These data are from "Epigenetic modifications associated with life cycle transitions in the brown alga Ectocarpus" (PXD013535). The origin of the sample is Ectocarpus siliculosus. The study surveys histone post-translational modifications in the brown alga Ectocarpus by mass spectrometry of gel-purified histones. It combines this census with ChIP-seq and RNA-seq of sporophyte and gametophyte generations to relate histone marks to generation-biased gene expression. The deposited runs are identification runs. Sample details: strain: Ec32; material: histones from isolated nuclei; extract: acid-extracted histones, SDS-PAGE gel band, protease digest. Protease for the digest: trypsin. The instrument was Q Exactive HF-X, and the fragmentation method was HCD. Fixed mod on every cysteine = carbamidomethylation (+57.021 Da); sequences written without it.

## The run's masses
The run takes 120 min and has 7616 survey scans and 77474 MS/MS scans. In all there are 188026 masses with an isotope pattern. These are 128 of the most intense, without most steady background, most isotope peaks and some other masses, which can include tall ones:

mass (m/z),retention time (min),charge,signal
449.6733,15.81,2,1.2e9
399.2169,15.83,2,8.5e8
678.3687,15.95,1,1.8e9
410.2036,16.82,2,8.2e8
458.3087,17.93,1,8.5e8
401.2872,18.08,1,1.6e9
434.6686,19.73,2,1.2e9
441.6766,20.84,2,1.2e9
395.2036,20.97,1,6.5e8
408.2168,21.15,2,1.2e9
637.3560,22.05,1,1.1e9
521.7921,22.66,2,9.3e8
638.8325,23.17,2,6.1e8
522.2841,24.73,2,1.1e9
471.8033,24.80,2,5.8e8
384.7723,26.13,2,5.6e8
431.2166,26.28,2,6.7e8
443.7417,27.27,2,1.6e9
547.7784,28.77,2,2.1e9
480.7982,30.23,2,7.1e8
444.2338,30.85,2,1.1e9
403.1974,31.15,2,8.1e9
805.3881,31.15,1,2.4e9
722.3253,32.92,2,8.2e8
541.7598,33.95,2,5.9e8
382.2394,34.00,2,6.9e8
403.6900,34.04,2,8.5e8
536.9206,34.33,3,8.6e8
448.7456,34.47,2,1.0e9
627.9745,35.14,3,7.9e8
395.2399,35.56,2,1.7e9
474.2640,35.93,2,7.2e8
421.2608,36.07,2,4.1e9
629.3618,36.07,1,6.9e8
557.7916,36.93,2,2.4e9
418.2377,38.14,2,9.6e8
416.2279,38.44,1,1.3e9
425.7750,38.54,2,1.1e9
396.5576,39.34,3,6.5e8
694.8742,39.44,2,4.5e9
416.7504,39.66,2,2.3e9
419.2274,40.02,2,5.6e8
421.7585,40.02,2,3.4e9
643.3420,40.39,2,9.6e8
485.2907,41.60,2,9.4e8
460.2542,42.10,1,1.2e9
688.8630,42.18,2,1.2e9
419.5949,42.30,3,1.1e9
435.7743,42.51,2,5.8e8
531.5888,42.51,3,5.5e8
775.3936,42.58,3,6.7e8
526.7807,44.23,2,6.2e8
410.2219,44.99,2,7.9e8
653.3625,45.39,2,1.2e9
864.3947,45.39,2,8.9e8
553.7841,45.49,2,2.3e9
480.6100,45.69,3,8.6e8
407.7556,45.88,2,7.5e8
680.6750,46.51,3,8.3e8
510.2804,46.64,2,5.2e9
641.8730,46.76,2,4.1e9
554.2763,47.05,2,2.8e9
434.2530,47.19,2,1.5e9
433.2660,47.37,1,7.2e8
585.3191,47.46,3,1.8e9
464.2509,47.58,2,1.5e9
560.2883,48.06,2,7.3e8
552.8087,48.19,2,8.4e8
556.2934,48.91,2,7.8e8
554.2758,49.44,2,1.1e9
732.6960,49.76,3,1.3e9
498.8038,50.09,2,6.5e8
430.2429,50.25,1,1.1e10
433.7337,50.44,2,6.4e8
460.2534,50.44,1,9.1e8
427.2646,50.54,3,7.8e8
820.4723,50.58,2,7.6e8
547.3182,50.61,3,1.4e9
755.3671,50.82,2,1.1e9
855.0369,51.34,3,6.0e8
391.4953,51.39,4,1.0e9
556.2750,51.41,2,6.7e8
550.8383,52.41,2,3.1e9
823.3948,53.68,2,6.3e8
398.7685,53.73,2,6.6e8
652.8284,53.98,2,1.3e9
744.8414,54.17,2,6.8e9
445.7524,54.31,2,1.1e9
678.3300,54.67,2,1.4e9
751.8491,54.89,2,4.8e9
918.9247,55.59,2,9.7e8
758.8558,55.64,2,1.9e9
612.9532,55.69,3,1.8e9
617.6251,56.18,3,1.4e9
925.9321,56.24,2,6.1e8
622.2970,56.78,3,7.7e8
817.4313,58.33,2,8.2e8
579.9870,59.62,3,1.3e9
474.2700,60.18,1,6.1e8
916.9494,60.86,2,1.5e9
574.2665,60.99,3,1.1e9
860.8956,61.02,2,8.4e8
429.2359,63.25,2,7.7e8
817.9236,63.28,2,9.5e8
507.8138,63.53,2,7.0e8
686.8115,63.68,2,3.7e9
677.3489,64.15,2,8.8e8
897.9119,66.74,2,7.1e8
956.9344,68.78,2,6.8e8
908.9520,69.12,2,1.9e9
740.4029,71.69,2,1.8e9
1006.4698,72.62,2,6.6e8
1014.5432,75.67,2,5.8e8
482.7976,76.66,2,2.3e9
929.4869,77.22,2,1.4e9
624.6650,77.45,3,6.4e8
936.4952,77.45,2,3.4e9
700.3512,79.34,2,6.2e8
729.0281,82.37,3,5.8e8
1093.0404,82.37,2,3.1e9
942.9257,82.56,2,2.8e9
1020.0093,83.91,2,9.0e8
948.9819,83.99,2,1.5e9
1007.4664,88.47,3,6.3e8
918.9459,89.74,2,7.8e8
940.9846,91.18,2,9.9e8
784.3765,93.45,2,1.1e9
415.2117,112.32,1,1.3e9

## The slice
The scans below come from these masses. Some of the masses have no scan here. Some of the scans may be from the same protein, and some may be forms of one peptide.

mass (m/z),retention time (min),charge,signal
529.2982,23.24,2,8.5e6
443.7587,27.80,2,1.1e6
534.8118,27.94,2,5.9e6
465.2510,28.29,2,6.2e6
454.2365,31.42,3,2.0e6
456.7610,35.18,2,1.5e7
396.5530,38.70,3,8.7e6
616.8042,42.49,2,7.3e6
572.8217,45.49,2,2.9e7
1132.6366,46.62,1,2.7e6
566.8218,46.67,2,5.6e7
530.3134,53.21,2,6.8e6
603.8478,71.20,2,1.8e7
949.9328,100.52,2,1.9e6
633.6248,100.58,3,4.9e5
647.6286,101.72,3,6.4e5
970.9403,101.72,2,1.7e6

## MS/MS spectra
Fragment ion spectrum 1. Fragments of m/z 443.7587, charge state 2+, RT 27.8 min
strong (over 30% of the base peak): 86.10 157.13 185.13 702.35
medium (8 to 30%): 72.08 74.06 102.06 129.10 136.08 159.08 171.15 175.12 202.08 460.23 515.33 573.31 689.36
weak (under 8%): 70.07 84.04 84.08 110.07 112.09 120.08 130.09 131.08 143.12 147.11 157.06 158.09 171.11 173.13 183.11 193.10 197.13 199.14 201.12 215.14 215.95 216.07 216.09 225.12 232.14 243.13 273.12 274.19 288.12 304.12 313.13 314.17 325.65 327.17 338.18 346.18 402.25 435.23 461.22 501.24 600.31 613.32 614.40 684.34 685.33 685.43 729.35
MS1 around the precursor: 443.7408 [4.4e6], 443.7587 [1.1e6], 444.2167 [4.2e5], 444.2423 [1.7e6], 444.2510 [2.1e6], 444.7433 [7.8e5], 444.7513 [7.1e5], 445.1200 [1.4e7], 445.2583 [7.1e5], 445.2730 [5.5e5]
Peak labels:
175.12 → y(1)
402.25 → y(3)
515.33 → y(4)
614.40 → y(5)
685.43 → y(6)
202.08 → b(2)
273.12 → b(3)
158.09 → y(1)-NH3
72.08 → immonium V
84.04 → immonium Q-NH3
86.10 → immonium L/I
112.09 → immonium R-NH3
Call: SNAVLVQR (99%)
Probable second peptide in the scan: AIELNNGR, 2+, precursor 443.74. Ions: b(2) 185.13, y(2) 232.14, b(3) 314.17, y(3) 346.18, y(4) 460.23, y(5) 573.31, y(6) 702.35

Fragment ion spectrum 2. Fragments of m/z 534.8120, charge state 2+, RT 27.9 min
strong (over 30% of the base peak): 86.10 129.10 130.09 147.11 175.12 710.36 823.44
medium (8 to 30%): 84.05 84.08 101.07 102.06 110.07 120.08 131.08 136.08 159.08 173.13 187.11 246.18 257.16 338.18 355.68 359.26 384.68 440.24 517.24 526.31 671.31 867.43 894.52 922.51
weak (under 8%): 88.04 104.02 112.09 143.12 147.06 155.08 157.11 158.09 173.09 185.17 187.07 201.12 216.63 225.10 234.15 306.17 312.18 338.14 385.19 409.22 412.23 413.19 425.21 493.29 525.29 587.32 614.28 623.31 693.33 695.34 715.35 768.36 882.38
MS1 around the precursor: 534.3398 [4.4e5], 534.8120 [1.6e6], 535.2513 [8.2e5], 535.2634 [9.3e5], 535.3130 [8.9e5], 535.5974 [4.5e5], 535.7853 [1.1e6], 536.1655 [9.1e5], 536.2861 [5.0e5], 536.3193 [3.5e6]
Peak labels:
147.11 → y(1)
246.18 → y(2)
359.26 → y(3)
710.36 → b(7)
355.68 → b(7)^2
823.44 → b(8)
412.23 → b(8)^2
922.51 → b(9)
129.10 → y(1)-H2O
130.09 → y(1)-NH3
693.33 → b(7)-NH3
894.52 → a(9)
155.08 → internal GP
159.08 → internal AD-CO
187.07 → internal AD
84.08 → immonium K-NH3
86.10 → immonium L/I
88.04 → immonium D
112.09 → immonium R-NH3
Call: RVGPNADLVK (50%); else something unlisted (50%)

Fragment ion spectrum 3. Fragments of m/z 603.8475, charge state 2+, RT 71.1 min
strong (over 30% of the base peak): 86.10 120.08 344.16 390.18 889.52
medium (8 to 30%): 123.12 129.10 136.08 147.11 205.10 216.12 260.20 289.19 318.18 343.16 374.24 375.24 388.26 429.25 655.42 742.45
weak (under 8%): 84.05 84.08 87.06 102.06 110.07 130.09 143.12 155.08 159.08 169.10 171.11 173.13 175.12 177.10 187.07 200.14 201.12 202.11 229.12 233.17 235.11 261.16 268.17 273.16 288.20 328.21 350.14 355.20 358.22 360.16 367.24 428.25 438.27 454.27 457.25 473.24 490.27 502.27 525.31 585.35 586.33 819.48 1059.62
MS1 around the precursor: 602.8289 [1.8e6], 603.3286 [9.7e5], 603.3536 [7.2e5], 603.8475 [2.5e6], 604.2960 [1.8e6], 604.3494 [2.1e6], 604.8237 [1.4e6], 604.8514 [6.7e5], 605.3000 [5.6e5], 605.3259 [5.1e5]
Peak labels:
147.11 → y(1)
289.19 → y(3)
388.26 → y(4)
655.42 → y(7)
328.21 → y(7)^2
742.45 → y(8)
889.52 → y(9)
1059.62 → y(11)
205.10 → b(2)
318.18 → b(3)
129.10 → y(1)-H2O
130.09 → y(1)-NH3
200.14 → y(2)-H2O
201.12 → y(2)-NH3
177.10 → a(2)
143.12 → internal GI-CO
169.10 → internal PA
171.11 → internal GI
233.17 → internal IF-CO
235.11 → internal FS
261.16 → internal IF
268.17 → internal PAV
355.20 → internal SPAV
367.24 → internal PAVV
438.27 → internal PAVVA
84.08 → immonium K-NH3
86.10 → immonium L/I
120.08 → immonium F
Call: FGIFSPAVVAAK (99%)

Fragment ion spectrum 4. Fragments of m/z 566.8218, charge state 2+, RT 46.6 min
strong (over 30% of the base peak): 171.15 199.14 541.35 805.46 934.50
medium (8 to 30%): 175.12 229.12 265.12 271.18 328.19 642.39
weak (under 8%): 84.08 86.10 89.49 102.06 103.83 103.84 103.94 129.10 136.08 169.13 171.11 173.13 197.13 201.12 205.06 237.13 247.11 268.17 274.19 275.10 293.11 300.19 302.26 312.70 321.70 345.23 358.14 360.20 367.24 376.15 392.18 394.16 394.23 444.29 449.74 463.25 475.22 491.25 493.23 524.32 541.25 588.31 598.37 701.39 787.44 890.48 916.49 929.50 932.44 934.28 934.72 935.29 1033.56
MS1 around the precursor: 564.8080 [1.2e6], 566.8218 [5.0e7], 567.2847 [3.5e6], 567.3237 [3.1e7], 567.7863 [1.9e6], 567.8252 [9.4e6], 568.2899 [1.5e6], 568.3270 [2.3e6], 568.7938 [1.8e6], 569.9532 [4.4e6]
Peak labels:
175.12 → y(1)
274.19 → y(2)
345.23 → y(3)
444.29 → y(4)
541.35 → y(5)
271.18 → y(5)^2
642.39 → y(6)
321.70 → y(6)^2
805.46 → y(7)
934.50 → y(8)
1033.56 → y(9)
199.14 → b(2)
328.19 → b(3)
491.25 → b(4)
524.32 → y(5)-NH3
312.70 → y(6)-H2O^2
787.44 → y(7)-H2O
394.23 → y(7)-H2O^2
916.49 → y(8)-H2O
171.15 → a(2)
300.19 → a(3)
463.25 → a(4)
169.13 → internal PV-CO
171.11 → internal VA
197.13 → internal PV
201.12 → internal VE-CO
229.12 → internal VE
237.13 → internal YT-CO
247.11 → internal YT-H2O
265.12 → internal YT
268.17 → internal PVA
275.10 → internal EY-H2O
293.11 → internal EY
367.24 → internal PVAV
376.15 → internal EYT-H2O
392.18 → internal VEY
394.16 → internal EYT
493.23 → internal VEYT
102.06 → immonium E
136.08 → immonium Y
Call: VVEYTPVAVR (99%)

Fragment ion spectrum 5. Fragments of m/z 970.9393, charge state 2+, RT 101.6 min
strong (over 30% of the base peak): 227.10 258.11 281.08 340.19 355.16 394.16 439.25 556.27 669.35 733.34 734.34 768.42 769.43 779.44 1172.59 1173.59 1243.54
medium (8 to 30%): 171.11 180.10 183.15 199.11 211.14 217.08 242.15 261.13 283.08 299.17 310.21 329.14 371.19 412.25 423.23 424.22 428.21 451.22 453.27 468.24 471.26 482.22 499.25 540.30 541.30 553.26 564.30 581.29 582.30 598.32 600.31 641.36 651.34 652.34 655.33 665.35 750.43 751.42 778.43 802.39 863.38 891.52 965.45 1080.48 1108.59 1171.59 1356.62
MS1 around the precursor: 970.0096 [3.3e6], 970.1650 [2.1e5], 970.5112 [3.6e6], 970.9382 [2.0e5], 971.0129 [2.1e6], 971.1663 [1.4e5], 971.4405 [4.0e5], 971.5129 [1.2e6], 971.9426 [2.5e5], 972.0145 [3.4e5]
Peak labels:
802.39 → y(6)
965.45 → y(7)
1080.48 → y(8)
1243.54 → y(9)
1356.62 → y(10)
Call: ETPEQIYDYFDFFAR (90%)

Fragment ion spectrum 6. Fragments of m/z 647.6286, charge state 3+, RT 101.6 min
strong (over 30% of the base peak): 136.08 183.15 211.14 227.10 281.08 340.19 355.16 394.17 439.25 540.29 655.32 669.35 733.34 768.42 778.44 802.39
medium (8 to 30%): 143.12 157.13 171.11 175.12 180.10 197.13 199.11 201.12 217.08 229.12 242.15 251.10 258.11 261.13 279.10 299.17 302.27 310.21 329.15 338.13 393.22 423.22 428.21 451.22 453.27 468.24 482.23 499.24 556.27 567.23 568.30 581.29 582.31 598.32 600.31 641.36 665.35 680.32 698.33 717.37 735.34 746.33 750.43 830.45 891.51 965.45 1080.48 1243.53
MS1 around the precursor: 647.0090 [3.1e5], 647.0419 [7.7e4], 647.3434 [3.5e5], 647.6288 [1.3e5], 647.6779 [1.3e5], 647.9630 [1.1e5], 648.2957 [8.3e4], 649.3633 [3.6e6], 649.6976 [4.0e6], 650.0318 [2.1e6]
The same neutral mass as scan 5, in a different charge state and at about the same time. Shared peaks include scan 5's y(6), y(7), y(8) and y(9).
Peak labels:
175.12 → y(1)
393.22 → y(3)
540.29 → y(4)
655.32 → y(5)
802.39 → y(6)
965.45 → y(7)
1080.48 → y(8)
1243.53 → y(9)
698.33 → b(6)
567.23 → b(5)-H2O
680.32 → b(6)-H2O
355.16 → internal PEQ
468.24 → internal PEQI
746.33 → internal PEQIYD
136.08 → immonium Y
Call: ETPEQIYDYFDFFAR (99%)

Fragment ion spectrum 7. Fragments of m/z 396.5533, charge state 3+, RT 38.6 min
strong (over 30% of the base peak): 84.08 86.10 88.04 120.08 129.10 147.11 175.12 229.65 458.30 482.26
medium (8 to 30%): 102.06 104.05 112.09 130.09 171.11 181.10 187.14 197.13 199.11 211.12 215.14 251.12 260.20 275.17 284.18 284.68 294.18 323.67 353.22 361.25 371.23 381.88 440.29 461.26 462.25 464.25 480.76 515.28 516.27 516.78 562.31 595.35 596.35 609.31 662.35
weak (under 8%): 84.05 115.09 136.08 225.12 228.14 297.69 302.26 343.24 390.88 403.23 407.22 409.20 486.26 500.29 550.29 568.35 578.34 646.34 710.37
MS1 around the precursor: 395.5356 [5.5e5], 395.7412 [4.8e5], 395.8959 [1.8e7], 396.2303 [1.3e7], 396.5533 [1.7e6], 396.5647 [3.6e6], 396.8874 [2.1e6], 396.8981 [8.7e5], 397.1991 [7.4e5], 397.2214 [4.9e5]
Peak labels:
175.12 → y(1)
407.22 → y(6)^2
480.76 → y(7)^2
228.14 → b(2)
462.25 → b(4)
609.31 → b(5)
461.26 → y(3)-NH3
562.31 → y(4)-NH3
550.29 → y(8)-NH3^2
211.12 → b(2)-NH3
112.09 → immonium R-NH3
120.08 → immonium F
Call: ARFSFTFRR (99%)

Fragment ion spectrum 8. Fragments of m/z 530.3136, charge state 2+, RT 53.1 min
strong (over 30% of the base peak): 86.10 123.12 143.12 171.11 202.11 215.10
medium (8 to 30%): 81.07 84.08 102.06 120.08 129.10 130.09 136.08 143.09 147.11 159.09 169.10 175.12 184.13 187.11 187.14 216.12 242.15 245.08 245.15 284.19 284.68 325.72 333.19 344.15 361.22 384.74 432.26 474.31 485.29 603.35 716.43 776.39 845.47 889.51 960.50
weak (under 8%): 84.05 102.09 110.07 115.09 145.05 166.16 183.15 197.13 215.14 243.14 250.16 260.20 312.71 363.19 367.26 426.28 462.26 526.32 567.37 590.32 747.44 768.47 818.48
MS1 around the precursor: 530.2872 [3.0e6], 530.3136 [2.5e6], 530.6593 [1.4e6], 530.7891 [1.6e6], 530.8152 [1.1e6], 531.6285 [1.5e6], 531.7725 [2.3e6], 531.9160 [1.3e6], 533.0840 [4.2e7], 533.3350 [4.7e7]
Peak labels:
147.11 → y(1)
333.19 → y(2)
432.26 → y(3)
747.44 → y(6)
818.48 → y(7)
889.51 → y(8)
171.11 → b(2)
242.15 → b(3)
129.10 → y(1)-H2O
130.09 → y(1)-NH3
143.12 → a(2)
84.08 → immonium K-NH3
86.10 → immonium L/I
159.09 → immonium W
Call: AVAATTIVWK (99%)

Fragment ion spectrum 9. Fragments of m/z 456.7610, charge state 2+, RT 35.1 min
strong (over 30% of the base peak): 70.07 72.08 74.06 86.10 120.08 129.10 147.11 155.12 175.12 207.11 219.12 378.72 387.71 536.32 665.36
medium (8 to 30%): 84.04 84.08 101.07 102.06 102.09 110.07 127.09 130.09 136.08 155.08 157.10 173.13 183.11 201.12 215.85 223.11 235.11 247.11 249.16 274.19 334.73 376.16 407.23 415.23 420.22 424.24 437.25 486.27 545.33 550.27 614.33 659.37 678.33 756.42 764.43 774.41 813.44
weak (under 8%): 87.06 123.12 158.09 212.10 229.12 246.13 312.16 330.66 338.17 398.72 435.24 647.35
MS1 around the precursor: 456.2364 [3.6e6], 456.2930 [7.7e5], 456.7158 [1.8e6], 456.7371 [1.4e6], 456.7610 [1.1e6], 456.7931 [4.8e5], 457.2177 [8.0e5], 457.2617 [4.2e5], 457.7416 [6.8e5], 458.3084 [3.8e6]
Peak labels:
147.11 → y(1)
545.33 → y(5)
659.37 → y(6)
756.42 → y(7)
378.72 → y(7)^2
813.44 → y(8)
407.23 → y(8)^2
157.10 → b(2)
130.09 → y(1)-NH3
398.72 → y(8)-NH3^2
129.10 → a(2)
70.07 → immonium P
72.08 → immonium V
84.08 → immonium K-NH3
86.10 → immonium L/I
87.06 → immonium N
Call: VGPNADLVK (99%)
Probable second peptide in the scan: M[Oxidation]VEVYVR, 2+, precursor 456.24. Ions: y(1) 175.12, b(2) 247.11, y(2) 274.19, b(3) 376.16, y(3) 437.25, y(4) 536.32, y(5) 665.36, y(6) 764.43

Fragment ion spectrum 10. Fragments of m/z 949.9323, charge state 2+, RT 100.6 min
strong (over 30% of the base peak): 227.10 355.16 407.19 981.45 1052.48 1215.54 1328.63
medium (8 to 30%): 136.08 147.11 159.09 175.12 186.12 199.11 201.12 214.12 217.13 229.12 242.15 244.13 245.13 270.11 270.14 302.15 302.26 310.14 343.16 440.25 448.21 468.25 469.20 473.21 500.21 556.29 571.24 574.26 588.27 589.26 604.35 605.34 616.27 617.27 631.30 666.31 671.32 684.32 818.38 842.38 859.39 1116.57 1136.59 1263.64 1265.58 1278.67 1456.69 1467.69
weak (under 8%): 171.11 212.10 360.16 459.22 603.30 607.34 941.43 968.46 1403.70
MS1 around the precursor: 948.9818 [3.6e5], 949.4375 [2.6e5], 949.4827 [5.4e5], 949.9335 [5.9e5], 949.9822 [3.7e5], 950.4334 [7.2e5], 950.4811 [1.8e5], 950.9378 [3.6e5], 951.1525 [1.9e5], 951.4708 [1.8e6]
Peak labels:
175.12 → y(1)
556.29 → y(4)
671.32 → y(5)
818.38 → y(6)
981.45 → y(7)
1052.48 → y(8)
1215.54 → y(9)
1328.63 → y(10)
1456.69 → y(11)
571.24 → b(5)
684.32 → b(6)
666.31 → b(6)-H2O
941.43 → precursor-NH3^2
355.16 → internal PEQ
468.25 → internal PEQI
136.08 → immonium Y
Call: DTPEQIYAYFDYFAR (99%)

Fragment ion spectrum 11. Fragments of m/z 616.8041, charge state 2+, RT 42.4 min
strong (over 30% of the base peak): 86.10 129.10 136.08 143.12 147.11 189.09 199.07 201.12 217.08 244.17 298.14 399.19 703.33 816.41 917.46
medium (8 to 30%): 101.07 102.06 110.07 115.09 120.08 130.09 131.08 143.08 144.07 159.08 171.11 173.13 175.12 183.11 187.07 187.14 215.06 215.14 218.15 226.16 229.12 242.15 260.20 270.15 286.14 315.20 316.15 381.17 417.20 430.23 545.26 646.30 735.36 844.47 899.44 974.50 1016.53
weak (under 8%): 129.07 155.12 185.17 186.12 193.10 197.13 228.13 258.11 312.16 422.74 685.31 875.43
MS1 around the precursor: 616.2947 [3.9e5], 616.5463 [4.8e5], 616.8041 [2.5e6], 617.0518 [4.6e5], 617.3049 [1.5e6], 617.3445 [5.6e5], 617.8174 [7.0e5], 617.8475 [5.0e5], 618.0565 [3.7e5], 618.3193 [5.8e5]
Peak labels:
147.11 → y(1)
244.17 → y(2)
315.20 → y(3)
430.23 → y(4)
545.26 → y(5)
646.30 → y(6)
703.33 → y(7)
816.41 → y(8)
917.46 → y(9)
1016.53 → y(10)
217.08 → b(2)
316.15 → b(3)
417.20 → b(4)
129.10 → y(1)-H2O
130.09 → y(1)-NH3
226.16 → y(2)-H2O
199.07 → b(2)-H2O
298.14 → b(3)-H2O
399.19 → b(4)-H2O
189.09 → a(2)
131.08 → internal GT-CO
143.12 → internal LG-CO
159.08 → internal GT
171.11 → internal LG
173.13 → internal TV-CO
183.11 → internal TV-H2O
187.07 → internal DA
187.14 → internal TL-CO
197.13 → internal TL-H2O
201.12 → internal TV
215.14 → internal TL
86.10 → immonium L/I
Call: DTVTLGTDDAPK (99%)

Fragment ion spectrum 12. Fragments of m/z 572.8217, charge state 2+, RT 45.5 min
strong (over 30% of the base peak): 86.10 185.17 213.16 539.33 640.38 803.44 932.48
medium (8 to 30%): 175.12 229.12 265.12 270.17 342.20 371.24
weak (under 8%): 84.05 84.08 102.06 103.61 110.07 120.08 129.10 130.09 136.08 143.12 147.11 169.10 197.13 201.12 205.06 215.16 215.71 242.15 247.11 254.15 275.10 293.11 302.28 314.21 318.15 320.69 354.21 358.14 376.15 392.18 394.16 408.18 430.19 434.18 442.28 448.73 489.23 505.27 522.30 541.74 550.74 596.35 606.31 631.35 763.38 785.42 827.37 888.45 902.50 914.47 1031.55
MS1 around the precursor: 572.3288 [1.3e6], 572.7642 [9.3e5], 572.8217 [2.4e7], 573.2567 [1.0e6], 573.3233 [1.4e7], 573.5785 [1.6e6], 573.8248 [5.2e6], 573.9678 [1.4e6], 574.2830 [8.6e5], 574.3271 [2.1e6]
Peak labels:
175.12 → y(1)
371.24 → y(3)
442.28 → y(4)
539.33 → y(5)
270.17 → y(5)^2
640.38 → y(6)
320.69 → y(6)^2
803.44 → y(7)
932.48 → y(8)
1031.55 → y(9)
213.16 → b(2)
342.20 → b(3)
505.27 → b(4)
606.31 → b(5)
354.21 → y(3)-NH3
522.30 → y(5)-NH3
914.47 → y(8)-H2O
185.17 → a(2)
314.21 → a(3)
169.10 → internal PA
197.13 → internal PV
201.12 → internal VE-CO
229.12 → internal VE
247.11 → internal YT-H2O
265.12 → internal YT
275.10 → internal EY-H2O
293.11 → internal EY
376.15 → internal EYT-H2O
392.18 → internal VEY
394.16 → internal EYT
84.05 → immonium E-H2O
86.10 → immonium L/I
102.06 → immonium E
136.08 → immonium Y
Call: LVEYTPAPVR (99%)

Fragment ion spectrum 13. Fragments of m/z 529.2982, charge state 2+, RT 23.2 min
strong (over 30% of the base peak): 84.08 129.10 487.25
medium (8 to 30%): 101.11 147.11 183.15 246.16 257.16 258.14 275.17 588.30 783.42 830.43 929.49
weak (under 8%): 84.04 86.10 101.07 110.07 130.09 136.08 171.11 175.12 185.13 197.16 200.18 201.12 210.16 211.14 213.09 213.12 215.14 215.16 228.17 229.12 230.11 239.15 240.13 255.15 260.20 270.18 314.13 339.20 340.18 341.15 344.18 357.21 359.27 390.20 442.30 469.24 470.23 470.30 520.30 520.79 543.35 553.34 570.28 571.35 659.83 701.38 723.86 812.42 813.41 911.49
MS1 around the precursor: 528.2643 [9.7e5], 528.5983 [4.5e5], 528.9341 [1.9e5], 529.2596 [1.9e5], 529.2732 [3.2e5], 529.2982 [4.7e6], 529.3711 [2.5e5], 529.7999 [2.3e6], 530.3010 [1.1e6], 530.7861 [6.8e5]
Peak labels:
147.11 → y(1)
275.17 → y(2)
390.20 → y(3)
487.25 → y(4)
588.30 → y(5)
701.38 → y(6)
830.43 → y(7)
929.49 → y(8)
228.17 → b(2)
357.21 → b(3)
571.35 → b(5)
783.42 → b(7)
911.49 → b(8)
129.10 → y(1)-H2O
130.09 → y(1)-NH3
257.16 → y(2)-H2O
258.14 → y(2)-NH3
469.24 → y(4)-H2O
570.28 → y(5)-H2O
812.42 → y(7)-H2O
210.16 → b(2)-H2O
211.14 → b(2)-NH3
339.20 → b(3)-H2O
340.18 → b(3)-NH3
553.34 → b(5)-H2O
101.11 → a(1)
200.18 → a(2)
543.35 → a(5)
520.79 → precursor-NH3^2
201.12 → internal VE-CO
213.09 → internal PD
215.14 → internal IT
229.12 → internal VE
314.13 → internal TPD
341.15 → internal PDQ
344.18 → internal EIT
84.04 → immonium E-H2O
84.08 → immonium K-NH3
86.10 → immonium L/I
101.07 → immonium Q
Call: KVEITPDQK (99%)

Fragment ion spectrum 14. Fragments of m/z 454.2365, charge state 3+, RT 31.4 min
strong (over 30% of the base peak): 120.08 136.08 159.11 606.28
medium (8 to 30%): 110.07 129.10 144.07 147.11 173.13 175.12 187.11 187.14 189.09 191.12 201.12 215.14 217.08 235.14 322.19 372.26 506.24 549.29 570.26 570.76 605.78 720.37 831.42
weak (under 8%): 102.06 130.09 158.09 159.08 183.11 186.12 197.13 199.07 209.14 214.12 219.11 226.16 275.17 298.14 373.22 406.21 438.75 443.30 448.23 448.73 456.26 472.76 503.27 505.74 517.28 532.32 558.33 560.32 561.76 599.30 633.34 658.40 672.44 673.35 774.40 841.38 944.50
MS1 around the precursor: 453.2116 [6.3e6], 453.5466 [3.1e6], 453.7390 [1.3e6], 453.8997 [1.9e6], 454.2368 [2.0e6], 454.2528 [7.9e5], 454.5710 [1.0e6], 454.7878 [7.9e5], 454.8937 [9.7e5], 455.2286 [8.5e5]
Relative to scan 11, the neutral mass is about 128.09 Da heavier. Shared peaks include that scan's b(2) and y(1). Shifted by that mass: scan 11's y(2) to 372.26 (y(3) here), y(3) to 443.30 (y(4) here), y(4) to 558.33 (y(5) here), y(5) to 673.35 (y(6) here), y(6) to 774.40 (y(7) here).
Peak labels:
147.11 → y(1)
372.26 → y(3)
443.30 → y(4)
558.33 → y(5)
673.35 → y(6)
774.40 → y(7)
831.42 → y(8)
944.50 → y(9)
472.76 → y(9)^2
217.08 → b(2)
129.10 → y(1)-H2O
130.09 → y(1)-NH3
199.07 → b(2)-H2O
298.14 → b(3)-H2O
189.09 → a(2)
448.23 → precursor-H2O^3
Call: DTVTLGTDDAPKK (90%)

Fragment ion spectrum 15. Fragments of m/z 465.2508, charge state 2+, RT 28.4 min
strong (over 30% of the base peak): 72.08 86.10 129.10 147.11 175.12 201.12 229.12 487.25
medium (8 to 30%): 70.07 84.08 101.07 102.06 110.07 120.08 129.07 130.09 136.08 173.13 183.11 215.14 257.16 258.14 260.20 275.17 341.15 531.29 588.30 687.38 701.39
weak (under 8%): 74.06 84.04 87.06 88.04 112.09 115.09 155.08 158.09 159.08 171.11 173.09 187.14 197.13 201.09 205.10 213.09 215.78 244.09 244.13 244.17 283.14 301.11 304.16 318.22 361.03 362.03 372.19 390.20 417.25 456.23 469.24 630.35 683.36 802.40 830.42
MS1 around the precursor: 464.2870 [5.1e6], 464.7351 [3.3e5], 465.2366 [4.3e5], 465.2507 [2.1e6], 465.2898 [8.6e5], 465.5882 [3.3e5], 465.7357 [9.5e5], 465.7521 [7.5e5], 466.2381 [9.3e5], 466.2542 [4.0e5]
Relative to scan 13, the neutral mass is about 128.09 Da lighter. Shared peaks include that scan's y(1), y(2), y(3), y(4), y(5), y(6) and y(7). Shifted by that mass: that scan's b(3) to 229.12 (b(2) here).
Peak labels:
147.11 → y(1)
275.17 → y(2)
390.20 → y(3)
487.25 → y(4)
244.13 → y(4)^2
588.30 → y(5)
701.39 → y(6)
830.42 → y(7)
229.12 → b(2)
129.10 → y(1)-H2O
130.09 → y(1)-NH3
257.16 → y(2)-H2O
258.14 → y(2)-NH3
372.19 → y(3)-H2O
469.24 → y(4)-H2O
201.12 → a(2)
187.14 → internal IT-CO
197.13 → internal IT-H2O
213.09 → internal PD
215.14 → internal IT
244.09 → internal DQ
341.15 → internal PDQ
70.07 → immonium P
72.08 → immonium V
74.06 → immonium T
84.04 → immonium E-H2O
84.08 → immonium K-NH3
86.10 → immonium L/I
88.04 → immonium D
101.07 → immonium Q
102.06 → immonium E
Call: VEITPDQK (99%)

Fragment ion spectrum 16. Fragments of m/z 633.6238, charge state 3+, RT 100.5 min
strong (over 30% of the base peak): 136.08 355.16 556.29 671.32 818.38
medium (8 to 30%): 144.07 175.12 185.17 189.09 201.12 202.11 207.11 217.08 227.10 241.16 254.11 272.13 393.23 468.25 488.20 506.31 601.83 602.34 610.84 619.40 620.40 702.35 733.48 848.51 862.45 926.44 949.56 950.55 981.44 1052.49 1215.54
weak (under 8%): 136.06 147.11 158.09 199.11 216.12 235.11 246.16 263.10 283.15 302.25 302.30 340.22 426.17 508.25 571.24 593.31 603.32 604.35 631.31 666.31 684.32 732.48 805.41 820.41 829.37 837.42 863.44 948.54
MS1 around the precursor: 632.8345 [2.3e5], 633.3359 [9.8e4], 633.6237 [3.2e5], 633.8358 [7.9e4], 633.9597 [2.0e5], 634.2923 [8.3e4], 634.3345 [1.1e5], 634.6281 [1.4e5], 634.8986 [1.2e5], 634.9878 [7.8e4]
Same neutral mass as scan 10, in a different charge state and at about the same time. Recurring here: that scan's b(6), y(1), y(4), y(5), y(6), y(7), y(8) and y(9).
Peak labels:
175.12 → y(1)
246.16 → y(2)
393.23 → y(3)
556.29 → y(4)
671.32 → y(5)
818.38 → y(6)
981.44 → y(7)
1052.49 → y(8)
1215.54 → y(9)
217.08 → b(2)
571.24 → b(5)
684.32 → b(6)
158.09 → y(1)-NH3
666.31 → b(6)-H2O
829.37 → b(7)-H2O
189.09 → a(2)
199.11 → internal TP
207.11 → internal YA-CO
227.10 → internal PE
235.11 → internal YA
263.10 → internal FD
355.16 → internal PEQ
426.17 → internal YFD
468.25 → internal PEQI
631.31 → internal PEQIY
702.35 → internal PEQIYA
136.08 → immonium Y
Call: DTPEQIYAYFDYFAR (99%)

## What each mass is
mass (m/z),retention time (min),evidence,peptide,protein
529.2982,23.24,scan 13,KVEITPDQK,Similar to Uncharacterized protein conserved in bacteria with a cystatin-like fold (D7FUF8)
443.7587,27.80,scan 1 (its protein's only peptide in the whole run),SNAVLVQR,Haloacid dehalogenase-like hydrolase family protein (D7FXI6) (rests on one peptide)
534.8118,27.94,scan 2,RVGPNADLVK (uncertain),"Similar to Uncharacterized protein conserved in bacteria with a cystatin-like fold (D7FUF8), if the peptide is right"
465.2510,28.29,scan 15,VEITPDQK,Similar to Uncharacterized protein conserved in bacteria with a cystatin-like fold (D7FUF8)
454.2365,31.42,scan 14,DTVTLGTDDAPKK,Similar to Uncharacterized protein conserved in bacteria with a cystatin-like fold (D7FUF8)
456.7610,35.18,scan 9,VGPNADLVK,Similar to Uncharacterized protein conserved in bacteria with a cystatin-like fold (D7FUF8)
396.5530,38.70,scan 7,ARFSFTFRR,Similar to Uncharacterized protein conserved in bacteria with a cystatin-like fold (D7FUF8)
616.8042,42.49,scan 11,DTVTLGTDDAPK,Similar to Uncharacterized protein conserved in bacteria with a cystatin-like fold (D7FUF8)
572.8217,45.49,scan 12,LVEYTPAPVR,Similar to Uncharacterized protein conserved in bacteria with a cystatin-like fold (D7FUF8)
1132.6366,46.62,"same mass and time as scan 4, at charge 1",VVEYTPVAVR,Similar to Uncharacterized protein conserved in bacteria with a cystatin-like fold (D7FUF8)
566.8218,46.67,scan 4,VVEYTPVAVR,Similar to Uncharacterized protein conserved in bacteria with a cystatin-like fold (D7FUF8)
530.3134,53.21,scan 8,AVAATTIVWK,Similar to Uncharacterized protein conserved in bacteria with a cystatin-like fold (D7FUF8)
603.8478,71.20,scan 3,FGIFSPAVVAAK,PGR5
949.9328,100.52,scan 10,DTPEQIYAYFDYFAR,Similar to Uncharacterized protein conserved in bacteria with a cystatin-like fold (D7FUF8)
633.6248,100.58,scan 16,DTPEQIYAYFDYFAR,Similar to Uncharacterized protein conserved in bacteria with a cystatin-like fold (D7FUF8)
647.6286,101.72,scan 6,ETPEQIYDYFDFFAR,Similar to Uncharacterized protein conserved in bacteria with a cystatin-like fold (D7FUF8)
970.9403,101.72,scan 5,ETPEQIYDYFDFFAR,Similar to Uncharacterized protein conserved in bacteria with a cystatin-like fold (D7FUF8)

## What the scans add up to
- Scans 4, 5, 6, 7, 8, 9, 10, 11, 12, 13, 14, 15 and 16: 11 peptides of Similar to Uncharacterized protein conserved in bacteria with a cystatin-like fold (Esi_0027_0131, D7FUF8). These scans cover residues 174-188, 194-203, 231-239, 268-276, 281-312, 333-347 and 353-362 of its 585 residues. Scan 2 may belong here too.